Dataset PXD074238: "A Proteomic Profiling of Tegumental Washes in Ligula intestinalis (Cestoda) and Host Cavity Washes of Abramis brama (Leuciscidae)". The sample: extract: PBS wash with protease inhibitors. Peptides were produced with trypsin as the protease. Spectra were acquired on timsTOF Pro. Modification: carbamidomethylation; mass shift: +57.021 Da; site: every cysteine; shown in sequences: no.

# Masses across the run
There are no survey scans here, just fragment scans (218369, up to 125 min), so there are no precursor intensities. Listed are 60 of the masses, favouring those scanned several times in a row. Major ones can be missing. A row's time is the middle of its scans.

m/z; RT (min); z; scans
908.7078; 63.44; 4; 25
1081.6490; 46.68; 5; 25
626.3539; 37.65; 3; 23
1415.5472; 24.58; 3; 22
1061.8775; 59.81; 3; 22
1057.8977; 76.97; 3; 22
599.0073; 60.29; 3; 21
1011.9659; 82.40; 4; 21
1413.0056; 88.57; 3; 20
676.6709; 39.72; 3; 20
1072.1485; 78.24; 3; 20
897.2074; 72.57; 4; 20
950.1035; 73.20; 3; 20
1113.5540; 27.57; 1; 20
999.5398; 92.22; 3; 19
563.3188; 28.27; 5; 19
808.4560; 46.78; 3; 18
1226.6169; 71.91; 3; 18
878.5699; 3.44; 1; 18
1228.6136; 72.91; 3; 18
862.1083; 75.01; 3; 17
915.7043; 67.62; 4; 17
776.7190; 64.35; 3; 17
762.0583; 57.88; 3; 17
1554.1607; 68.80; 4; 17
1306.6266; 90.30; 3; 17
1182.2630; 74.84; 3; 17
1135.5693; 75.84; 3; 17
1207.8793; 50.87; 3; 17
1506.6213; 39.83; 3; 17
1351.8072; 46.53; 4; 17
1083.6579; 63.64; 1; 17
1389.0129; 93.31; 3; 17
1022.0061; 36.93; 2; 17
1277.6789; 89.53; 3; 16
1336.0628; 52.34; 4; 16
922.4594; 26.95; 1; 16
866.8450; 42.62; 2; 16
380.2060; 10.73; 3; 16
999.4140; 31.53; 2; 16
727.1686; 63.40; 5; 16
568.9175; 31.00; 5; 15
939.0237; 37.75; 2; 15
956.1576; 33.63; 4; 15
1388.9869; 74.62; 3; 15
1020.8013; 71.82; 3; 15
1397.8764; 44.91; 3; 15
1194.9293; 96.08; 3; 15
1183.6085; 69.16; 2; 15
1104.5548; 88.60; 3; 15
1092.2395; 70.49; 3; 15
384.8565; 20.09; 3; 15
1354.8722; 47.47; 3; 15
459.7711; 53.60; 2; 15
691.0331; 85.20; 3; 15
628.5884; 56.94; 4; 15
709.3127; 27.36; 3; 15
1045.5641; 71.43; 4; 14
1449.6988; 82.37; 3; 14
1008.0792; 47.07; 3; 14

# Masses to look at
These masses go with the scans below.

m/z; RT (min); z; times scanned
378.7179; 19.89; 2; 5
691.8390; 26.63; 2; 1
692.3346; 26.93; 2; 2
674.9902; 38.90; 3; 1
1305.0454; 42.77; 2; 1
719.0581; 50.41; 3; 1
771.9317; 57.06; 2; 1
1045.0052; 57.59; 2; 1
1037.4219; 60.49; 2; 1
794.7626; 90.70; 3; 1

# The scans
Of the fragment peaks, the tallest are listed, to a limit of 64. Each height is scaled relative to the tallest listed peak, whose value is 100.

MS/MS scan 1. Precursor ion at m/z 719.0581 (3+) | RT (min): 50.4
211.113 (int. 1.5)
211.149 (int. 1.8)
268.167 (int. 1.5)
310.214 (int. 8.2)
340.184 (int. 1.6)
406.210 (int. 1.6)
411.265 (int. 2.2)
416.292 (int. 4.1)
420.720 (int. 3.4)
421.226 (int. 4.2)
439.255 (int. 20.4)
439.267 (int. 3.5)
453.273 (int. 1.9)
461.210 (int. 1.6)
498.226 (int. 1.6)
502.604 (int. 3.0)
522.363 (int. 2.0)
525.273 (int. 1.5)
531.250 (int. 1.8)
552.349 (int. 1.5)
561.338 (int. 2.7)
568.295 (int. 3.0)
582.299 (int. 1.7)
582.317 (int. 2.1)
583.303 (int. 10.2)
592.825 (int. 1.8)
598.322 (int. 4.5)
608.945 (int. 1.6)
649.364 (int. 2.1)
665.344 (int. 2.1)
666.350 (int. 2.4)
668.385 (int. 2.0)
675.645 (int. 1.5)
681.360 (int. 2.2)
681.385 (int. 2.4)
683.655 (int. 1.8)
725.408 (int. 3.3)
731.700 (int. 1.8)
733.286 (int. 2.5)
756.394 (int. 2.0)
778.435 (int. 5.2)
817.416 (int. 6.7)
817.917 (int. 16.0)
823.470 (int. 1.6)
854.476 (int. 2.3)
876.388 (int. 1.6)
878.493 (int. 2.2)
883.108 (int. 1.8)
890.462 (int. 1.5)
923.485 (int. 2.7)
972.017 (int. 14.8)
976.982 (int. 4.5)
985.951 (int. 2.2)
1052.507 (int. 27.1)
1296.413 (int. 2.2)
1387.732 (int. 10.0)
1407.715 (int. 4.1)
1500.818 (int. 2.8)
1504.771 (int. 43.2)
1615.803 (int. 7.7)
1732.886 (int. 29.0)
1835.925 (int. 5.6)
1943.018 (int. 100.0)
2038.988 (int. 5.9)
Top candidate: IVPIVEPEILPDGDHDLKR [very high, 99%]
Assigned peaks: y17 (1943.018) | y13 (1504.771) | y15 (1732.886) | y9 (1052.507) | internal PIVE (439.255) | y17^2 (972.017) | y10^2 (583.303) | b3 (310.214) | y14-H2O (1615.803) | y14^2 (817.416) | y12 (1407.715) | y3 (416.292) | y7^2 (420.720) | y16^2 (923.485) | b5 (522.363) | y5 (668.385) | internal PEIL (453.273) | internal PEI (340.184)

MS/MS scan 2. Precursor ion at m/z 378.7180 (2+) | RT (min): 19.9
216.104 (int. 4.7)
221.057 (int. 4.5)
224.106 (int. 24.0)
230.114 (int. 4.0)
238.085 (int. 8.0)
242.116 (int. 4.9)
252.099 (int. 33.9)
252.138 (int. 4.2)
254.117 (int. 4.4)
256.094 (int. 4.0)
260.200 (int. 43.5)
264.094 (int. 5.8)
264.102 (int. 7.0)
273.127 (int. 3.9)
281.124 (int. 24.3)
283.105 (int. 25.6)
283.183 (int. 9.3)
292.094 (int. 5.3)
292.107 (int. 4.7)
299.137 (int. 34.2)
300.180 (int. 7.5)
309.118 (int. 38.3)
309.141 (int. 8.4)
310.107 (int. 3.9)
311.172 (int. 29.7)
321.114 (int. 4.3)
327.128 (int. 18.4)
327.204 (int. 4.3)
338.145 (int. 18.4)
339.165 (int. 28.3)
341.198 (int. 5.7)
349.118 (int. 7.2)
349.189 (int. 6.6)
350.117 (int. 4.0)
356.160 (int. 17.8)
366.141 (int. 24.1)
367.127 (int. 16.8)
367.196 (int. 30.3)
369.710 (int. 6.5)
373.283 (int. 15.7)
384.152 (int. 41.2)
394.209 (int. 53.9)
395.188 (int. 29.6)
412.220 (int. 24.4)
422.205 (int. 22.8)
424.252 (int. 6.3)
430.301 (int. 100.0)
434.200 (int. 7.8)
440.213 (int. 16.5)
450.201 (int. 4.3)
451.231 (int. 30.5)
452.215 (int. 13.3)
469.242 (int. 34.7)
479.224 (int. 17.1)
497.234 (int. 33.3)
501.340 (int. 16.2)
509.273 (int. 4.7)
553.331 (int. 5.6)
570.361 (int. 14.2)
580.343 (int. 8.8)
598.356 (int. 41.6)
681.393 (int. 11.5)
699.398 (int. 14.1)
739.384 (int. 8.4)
Top candidate: GES(-h2o)AGLIK [high, 85%]
Assigned peaks: y4 (430.301) | y2 (260.200) | b5 (384.152) | b4-H2O (309.118) | a6 (469.242) | a4 (299.137) | b6 (497.234) | internal S(-h2o)AGL (311.172) | b5-H2O (366.141) | b4 (327.128) | a5 (356.160) | b6-H2O (479.224) | y5 (501.340) | y3 (373.283) | y6 (570.361) | y7 (699.398) | y7-H2O (681.393) | b3-H2O (238.085) | precursor-H2O^2 (369.710) | y7-H2O^2 (341.198) | y6-NH3 (553.331) | b3 (256.094)

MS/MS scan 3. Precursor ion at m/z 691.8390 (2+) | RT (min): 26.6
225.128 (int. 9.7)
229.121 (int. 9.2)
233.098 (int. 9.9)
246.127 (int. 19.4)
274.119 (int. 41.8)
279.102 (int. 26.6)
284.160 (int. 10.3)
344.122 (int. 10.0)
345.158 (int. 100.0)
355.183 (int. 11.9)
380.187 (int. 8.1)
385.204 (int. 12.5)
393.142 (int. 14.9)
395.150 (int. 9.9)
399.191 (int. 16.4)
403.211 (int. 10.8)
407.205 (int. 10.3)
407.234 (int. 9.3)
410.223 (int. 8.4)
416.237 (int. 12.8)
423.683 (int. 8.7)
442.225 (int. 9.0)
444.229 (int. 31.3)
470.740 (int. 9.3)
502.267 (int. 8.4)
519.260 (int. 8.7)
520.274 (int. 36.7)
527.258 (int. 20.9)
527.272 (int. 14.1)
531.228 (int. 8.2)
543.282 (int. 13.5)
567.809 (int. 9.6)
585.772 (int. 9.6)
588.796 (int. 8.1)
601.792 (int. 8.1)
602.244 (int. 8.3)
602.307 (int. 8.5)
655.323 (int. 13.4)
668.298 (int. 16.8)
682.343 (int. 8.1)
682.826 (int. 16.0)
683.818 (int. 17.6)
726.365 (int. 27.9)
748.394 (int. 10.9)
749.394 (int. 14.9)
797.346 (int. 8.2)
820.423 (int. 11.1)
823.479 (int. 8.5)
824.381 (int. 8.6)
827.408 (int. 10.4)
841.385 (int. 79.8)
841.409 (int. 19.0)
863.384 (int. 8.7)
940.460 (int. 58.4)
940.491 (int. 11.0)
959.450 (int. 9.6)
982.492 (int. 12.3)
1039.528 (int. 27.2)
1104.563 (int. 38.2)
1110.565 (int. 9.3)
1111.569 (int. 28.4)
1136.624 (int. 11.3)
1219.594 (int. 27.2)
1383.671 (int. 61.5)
Top candidate: YDNNKVEIEMK [high, 95%]
Assigned peaks: y9 (1104.563) | y4 (520.274) | y10 (1219.594) | b2 (279.102) | precursor-H2O^2 (682.826) | b3 (393.142) | y6 (748.394) | b8-NH3 (959.450) | b7-NH3^2 (423.683) | b7 (863.384) | y4-H2O (502.267) | y10-NH3^2 (601.792)

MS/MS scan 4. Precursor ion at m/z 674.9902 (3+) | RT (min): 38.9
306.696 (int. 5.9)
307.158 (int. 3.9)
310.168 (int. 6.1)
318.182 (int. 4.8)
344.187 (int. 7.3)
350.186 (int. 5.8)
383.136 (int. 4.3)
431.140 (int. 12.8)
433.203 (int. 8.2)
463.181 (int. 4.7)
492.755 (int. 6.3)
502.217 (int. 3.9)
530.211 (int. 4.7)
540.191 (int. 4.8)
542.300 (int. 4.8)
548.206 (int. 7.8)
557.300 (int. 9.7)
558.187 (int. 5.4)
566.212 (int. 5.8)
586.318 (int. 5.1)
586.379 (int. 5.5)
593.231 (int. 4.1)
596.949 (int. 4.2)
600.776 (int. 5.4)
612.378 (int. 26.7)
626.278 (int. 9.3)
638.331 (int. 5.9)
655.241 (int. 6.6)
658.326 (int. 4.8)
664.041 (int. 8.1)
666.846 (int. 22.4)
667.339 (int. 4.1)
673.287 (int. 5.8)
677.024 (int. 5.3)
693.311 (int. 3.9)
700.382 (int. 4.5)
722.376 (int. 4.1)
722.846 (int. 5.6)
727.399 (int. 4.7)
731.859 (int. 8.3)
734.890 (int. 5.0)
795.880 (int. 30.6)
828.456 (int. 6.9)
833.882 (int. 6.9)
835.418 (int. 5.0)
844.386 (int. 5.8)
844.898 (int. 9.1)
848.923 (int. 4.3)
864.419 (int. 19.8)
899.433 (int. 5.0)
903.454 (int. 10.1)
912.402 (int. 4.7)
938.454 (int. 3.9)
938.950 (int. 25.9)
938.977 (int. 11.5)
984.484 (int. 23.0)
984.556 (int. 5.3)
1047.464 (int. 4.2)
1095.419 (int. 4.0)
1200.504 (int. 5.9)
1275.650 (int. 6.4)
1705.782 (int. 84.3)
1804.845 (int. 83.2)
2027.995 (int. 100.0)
Top candidate: FAVDEEGYKPCDPQVIR [very high, 99%]
Assigned peaks: y14 (1705.782) | y15 (1804.845) | y13^2 (795.880) | y5 (612.378) | y8 (984.484) | y11^2 (666.846) | internal DEEG (431.140) | y14-NH3^2 (844.898) | b4 (433.203) | y10 (1275.650) | y8^2 (492.755) | y5^2 (306.696) | y10^2 (638.331) | b6-H2O (673.287) | y14-H2O^2 (844.386) | y12-NH3^2 (722.846) | y11-NH3^2 (658.326) | b3 (318.182) | y6 (727.399) | y16^2 (938.454)

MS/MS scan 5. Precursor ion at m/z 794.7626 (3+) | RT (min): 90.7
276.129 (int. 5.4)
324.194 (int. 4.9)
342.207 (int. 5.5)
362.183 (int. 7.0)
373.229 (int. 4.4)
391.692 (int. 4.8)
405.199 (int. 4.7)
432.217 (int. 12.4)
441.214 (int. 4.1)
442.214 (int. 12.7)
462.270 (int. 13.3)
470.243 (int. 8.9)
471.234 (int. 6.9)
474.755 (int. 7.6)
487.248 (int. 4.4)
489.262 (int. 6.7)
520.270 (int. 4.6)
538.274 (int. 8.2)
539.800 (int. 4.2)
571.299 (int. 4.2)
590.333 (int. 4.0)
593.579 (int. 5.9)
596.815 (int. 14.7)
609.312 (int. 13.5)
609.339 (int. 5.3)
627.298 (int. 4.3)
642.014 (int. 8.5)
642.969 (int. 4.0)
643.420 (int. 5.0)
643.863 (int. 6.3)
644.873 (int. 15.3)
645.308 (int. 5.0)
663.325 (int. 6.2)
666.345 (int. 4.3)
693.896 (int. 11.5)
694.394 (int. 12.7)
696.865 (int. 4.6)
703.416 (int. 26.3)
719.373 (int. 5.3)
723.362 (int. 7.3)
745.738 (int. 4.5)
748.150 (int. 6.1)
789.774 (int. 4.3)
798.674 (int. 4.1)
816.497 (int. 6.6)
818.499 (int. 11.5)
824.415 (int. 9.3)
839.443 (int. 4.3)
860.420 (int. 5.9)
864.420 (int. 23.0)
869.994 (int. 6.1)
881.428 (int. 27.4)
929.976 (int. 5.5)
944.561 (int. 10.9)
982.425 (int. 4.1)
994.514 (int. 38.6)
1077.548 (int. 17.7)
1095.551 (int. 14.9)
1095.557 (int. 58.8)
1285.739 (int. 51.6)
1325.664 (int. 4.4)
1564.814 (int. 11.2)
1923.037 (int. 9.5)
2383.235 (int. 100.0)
Top candidate: HVGMIAGGTGITPMLQIIQAVM(ox)K [high, 85%] or HVGMIAGGTGITPM(ox)LQIIQAVMK [very low, 15%]
The doubt is over which residue is modified.
Assigned peaks for the first candidate: b12 (1095.557) | b11 (994.514) | b10 (881.428) | b12-H2O (1077.548) | b13^2 (596.815) | b6 (609.312) | b10-H2O^2 (432.217) | b16 (1564.814) | b9 (824.415) | internal PMLQ (470.243) | b5 (538.274) | b8 (723.362) | b8^2 (362.183) | b5-H2O (520.270) | b7 (666.345) | b17^2 (839.443) | b10^2 (441.214)

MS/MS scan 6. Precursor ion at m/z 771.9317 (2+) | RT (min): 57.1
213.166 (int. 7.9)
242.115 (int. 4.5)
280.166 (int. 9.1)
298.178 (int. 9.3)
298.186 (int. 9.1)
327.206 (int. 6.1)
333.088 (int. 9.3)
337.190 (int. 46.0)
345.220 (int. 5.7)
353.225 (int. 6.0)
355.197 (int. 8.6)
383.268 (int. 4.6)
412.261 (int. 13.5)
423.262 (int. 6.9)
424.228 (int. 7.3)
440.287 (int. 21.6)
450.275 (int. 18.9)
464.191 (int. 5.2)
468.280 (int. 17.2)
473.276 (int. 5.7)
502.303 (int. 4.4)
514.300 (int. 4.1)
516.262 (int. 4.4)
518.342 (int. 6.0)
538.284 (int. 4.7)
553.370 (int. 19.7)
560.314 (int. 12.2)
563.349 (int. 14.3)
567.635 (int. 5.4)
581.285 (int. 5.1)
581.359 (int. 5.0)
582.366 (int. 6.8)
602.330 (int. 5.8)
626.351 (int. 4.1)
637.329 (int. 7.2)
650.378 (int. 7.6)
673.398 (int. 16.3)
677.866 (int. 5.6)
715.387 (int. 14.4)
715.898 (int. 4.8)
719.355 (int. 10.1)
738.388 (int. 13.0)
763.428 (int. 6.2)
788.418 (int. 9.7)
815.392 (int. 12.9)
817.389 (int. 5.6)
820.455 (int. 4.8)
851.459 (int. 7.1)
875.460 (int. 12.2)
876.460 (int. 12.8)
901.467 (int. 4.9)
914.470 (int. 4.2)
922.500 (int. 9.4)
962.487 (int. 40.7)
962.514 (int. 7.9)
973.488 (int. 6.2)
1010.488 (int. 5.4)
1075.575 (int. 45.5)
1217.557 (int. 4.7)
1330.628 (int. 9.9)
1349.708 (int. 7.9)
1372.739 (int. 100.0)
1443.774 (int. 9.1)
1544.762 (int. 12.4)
Top candidate: IGPSILSSDLSQLGR [very high, 99%]
Assigned peaks: y13 (1372.739) | b4-H2O (337.190) | y10 (1075.575) | y9 (962.487) | a5 (440.287) | a6 (553.370) | b5-H2O (450.275) | b5 (468.280) | y6 (673.398) | y14^2 (715.387) | b6-H2O (563.349) | y8 iso1 (876.460) | y5 (560.314) | y8 (875.460) | y7 (788.418) | internal PSI (298.178) | internal PSI-H2O (280.166) | b4 (355.197) | b7-H2O (650.378) | precursor-NH3^2 (763.428) | y3 (345.220) | y4 (473.276) | y13-H2O^2 (677.866) | b6 (581.359) | y10^2 (538.284) | internal GPS (242.115)

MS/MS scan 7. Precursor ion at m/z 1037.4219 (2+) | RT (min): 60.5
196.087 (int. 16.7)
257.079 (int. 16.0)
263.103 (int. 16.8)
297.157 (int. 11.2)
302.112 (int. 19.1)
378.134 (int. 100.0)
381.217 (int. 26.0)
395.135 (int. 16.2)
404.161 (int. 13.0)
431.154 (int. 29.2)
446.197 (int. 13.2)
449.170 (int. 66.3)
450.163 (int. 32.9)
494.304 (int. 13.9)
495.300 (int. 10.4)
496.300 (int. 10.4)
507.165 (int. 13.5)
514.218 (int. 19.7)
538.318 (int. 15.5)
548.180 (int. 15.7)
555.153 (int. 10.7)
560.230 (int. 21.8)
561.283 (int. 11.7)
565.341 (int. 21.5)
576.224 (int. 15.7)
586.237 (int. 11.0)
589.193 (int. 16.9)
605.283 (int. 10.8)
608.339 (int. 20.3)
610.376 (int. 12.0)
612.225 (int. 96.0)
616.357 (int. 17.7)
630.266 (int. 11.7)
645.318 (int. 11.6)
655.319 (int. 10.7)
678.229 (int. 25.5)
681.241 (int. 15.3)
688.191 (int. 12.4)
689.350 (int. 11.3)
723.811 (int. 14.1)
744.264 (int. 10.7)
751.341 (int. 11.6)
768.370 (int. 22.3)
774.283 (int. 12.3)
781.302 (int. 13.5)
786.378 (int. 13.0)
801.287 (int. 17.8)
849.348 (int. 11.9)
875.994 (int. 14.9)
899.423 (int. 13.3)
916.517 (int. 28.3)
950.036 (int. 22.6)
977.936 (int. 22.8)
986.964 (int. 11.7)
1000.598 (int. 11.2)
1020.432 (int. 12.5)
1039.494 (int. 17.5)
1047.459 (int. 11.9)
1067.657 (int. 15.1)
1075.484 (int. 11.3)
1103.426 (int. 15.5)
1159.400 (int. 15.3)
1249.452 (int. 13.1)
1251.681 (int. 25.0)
Top candidate: DDFAYCLNCFCNLYAK [very high, 98%]
Assigned peaks: b3 (378.134) | b5 (612.225) | b4 (449.170) | b4-H2O (431.154) | y3 (381.217) | y6 (768.370) | y5 (608.339) | b9 (1159.400) | y4 (494.304) | y6-NH3 (751.341) | y8 (1075.484)

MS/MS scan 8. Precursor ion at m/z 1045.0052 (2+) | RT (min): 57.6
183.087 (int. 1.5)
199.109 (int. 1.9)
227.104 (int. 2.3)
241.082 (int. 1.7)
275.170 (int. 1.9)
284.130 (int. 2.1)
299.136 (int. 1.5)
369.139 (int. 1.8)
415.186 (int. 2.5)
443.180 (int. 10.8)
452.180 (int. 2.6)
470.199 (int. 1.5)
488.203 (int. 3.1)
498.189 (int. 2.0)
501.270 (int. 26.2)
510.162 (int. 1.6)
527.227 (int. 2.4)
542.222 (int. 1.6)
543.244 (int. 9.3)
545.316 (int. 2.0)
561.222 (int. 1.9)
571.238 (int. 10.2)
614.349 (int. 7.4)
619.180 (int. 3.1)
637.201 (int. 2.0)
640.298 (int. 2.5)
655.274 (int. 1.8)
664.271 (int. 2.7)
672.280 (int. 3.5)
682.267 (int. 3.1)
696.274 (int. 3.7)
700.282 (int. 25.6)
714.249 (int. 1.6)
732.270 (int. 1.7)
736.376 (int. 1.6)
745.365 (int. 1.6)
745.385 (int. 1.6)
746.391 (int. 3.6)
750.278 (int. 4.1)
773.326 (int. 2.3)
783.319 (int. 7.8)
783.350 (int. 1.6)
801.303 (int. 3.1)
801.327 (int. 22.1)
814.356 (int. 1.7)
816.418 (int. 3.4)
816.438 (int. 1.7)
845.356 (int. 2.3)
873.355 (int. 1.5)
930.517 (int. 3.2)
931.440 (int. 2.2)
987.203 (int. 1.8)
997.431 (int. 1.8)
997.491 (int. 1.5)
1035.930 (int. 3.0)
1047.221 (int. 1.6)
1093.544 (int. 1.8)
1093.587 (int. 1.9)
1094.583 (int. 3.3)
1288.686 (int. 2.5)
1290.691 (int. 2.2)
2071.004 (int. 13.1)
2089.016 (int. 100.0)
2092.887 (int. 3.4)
Top candidate: SPEEGAETPVYLAMLPEGAK [very high, 99%]
Assigned peaks: precursor (2089.016) | y5 (501.270) | b7 (700.282) | b8 (801.327) | b4 (443.180) | b6 (571.238) | a6 (543.244) | b8-H2O (783.319) | y6 (614.349) | a7 (672.280) | b7-H2O (682.267) | a4 (415.186) | y12 (1288.686) | a8 (773.326) | y3 (275.170) | b10 (997.431) | y8 (816.438) | y7 (745.385)

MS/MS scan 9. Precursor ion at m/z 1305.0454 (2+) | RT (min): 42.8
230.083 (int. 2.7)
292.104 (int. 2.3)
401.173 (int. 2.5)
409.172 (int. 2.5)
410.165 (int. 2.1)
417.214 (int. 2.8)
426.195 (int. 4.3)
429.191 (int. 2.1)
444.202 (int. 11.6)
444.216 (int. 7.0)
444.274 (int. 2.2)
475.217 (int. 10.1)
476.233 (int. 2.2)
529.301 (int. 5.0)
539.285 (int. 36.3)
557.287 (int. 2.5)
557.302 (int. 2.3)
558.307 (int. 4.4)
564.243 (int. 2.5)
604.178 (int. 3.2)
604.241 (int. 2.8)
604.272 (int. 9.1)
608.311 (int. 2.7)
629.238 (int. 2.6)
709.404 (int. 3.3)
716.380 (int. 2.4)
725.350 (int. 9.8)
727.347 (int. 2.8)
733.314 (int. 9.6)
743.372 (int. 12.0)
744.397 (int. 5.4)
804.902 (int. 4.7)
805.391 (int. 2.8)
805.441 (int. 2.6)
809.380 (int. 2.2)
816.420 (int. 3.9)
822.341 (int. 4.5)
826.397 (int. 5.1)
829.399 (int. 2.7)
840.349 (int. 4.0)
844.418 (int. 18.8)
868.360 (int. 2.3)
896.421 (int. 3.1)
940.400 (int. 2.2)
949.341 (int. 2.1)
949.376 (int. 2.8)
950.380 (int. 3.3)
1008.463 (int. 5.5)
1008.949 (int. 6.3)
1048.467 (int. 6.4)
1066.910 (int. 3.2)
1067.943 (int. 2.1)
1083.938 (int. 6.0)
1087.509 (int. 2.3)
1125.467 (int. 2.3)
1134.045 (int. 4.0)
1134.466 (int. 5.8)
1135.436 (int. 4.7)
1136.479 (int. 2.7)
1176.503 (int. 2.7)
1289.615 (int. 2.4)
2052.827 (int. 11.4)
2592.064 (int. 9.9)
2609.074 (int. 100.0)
Top candidate: DNLTLWTSDNQADGDETEEGRQN(deam) [moderate, 70%] or DNLTLWTSDNQADGDETEEGRQ(deam)N [very low, 10%]
The doubt is over which residue is modified.
Assigned peaks for the first candidate: precursor (2609.074) | b5-H2O (539.285) | b7 (844.418) | b6 (743.372) | y18 (2052.827) | y4 (475.217) | b6-H2O (725.350) | y6 (733.314) | y5 (604.272) | b4 (444.216) | b7-H2O (826.397) | a5 (529.301) | y10 (1135.436) | b4-H2O (426.195) | a7 (816.420) | b5 (557.287) | y3-NH3 (401.173) | y20-NH3^2 (1125.467)

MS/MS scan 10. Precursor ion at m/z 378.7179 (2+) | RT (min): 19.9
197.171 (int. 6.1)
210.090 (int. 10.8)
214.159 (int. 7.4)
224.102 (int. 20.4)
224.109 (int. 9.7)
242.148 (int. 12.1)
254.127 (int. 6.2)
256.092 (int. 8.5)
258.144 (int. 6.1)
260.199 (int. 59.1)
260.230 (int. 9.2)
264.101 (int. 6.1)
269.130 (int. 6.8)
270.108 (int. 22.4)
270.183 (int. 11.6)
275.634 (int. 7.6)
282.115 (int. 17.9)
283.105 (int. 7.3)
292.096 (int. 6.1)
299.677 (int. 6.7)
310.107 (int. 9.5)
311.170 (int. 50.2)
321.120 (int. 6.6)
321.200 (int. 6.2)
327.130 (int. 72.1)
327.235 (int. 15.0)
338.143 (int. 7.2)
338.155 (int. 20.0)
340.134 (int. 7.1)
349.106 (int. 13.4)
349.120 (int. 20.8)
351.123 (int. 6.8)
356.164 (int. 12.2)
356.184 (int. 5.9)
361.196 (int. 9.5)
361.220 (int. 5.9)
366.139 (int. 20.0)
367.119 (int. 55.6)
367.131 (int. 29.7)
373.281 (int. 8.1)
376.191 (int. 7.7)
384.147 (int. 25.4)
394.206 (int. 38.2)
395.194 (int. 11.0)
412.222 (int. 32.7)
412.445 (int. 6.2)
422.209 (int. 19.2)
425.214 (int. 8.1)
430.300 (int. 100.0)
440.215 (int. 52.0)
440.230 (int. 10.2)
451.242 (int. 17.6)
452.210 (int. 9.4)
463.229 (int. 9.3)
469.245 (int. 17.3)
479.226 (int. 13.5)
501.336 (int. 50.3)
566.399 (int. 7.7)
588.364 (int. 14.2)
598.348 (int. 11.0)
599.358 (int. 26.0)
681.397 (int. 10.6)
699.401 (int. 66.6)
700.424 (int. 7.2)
Same precursor as scan 2 and at about the same time. A modification may sit on another residue here, which would move the fragments between the two sites. Shared peaks include scan 2's b3, b4, b5, y2, y3, y4, y5 and y7.
Top candidate: GE(-h2o)SAGLIK [high, 85%] or GES(-h2o)AGLIK [very low, 5%]
The doubt is over which residue is modified.
Assigned peaks for the first candidate: y4 (430.300) | b4 (327.130) | y7 (699.401) | y2 (260.199) | y5 (501.336) | b5 (384.147) | internal E(-h2o)SA (270.108) | b5-H2O (366.139) | y6 (588.364) | b6-H2O (479.226) | internal AGL (242.148) | y7-H2O (681.397) | b3 (256.092) | y3 (373.281)

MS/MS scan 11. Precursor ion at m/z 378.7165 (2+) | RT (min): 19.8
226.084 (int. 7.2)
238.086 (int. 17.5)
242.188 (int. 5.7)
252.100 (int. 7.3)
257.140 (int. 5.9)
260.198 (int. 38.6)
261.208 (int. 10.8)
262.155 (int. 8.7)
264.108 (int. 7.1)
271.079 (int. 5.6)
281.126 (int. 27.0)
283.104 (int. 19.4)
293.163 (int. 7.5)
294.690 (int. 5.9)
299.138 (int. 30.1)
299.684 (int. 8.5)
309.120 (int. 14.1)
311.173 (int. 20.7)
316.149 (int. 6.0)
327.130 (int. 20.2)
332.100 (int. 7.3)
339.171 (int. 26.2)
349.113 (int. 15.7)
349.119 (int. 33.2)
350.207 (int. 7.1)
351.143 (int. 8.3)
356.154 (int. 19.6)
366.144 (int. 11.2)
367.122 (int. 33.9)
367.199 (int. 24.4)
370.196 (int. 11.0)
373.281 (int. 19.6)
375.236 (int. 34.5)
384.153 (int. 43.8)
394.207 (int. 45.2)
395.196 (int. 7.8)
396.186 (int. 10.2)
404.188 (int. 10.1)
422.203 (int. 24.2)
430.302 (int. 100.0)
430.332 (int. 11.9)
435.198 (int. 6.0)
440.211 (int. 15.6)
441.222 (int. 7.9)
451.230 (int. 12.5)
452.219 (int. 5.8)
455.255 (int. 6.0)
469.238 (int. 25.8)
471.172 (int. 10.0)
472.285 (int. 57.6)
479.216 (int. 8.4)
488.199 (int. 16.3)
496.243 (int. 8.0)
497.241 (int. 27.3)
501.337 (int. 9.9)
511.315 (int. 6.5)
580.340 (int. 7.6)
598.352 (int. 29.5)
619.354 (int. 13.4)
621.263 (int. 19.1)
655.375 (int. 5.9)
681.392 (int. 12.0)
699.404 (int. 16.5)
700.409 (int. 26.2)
The same precursor as scan 10 and at about the same time. The peaks in common include that scan's b4, b5, y2, y3, y4, y5 and y7.
Top candidate: GE(-h2o)SAGLIK [low, 55%] or GES(-h2o)AGLIK [very low, 35%]
The doubt is over which residue is modified.
Assigned peaks for the first candidate: y4 (430.302) | b5 (384.153) | y2 (260.198) | a4 (299.138) | b6 (497.241) | b4 (327.130) | y3 (373.281) | b3-H2O (238.086) | y7 (699.404) | b4-H2O (309.120) | y7-H2O (681.392) | b5-H2O (366.144) | y5 (501.337) | y7^2 (350.207) | y6^2 (294.690) | y2-H2O (242.188)

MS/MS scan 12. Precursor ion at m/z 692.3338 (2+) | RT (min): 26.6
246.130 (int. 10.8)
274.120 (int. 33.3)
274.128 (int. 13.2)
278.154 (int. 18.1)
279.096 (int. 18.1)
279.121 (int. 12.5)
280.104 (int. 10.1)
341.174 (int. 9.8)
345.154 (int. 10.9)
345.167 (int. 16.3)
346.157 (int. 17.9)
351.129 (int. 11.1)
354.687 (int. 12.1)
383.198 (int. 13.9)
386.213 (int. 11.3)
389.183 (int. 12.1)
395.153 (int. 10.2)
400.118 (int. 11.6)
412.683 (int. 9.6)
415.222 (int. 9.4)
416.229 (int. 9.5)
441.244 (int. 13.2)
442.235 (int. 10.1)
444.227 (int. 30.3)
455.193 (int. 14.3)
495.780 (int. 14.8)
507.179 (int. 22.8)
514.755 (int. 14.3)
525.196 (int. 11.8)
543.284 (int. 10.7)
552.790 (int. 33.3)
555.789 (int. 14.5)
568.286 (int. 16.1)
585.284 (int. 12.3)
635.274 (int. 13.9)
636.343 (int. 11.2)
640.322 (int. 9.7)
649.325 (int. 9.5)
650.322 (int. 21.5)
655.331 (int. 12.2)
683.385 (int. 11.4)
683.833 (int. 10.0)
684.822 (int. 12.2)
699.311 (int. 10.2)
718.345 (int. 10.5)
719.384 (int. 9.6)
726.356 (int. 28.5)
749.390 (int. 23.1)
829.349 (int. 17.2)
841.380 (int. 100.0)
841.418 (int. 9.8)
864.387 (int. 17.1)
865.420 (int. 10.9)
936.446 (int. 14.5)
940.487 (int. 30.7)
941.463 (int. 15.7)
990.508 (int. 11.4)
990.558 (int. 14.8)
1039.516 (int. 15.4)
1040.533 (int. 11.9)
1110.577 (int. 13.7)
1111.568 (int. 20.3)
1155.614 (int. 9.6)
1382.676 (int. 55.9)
Top candidate: YDNNKVEIEMK at M+1 [moderate, 65%]
Assigned peaks: y9^2 (552.790) | b4 (507.179) | y2 (278.154) | b2 (279.096) | b5 (635.274) | y3-H2O (389.183) | y5 (649.325)

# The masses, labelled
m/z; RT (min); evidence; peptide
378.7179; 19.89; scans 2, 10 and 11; GES(-h2o)AGLIK
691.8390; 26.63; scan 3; YDNNKVEIEMK
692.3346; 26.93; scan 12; YDNNKVEIEMK at M+1 (uncertain)
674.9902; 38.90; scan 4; FAVDEEGYKPCDPQVIR
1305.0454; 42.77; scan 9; DNLTLWTSDNQADGDETEEGRQN(deam) (site uncertain)
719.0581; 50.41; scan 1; IVPIVEPEILPDGDHDLKR
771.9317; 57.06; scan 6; IGPSILSSDLSQLGR
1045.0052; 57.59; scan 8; SPEEGAETPVYLAMLPEGAK
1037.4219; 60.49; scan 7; DDFAYCLNCFCNLYAK
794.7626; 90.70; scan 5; HVGMIAGGTGITPMLQIIQAVM(ox)K (site uncertain)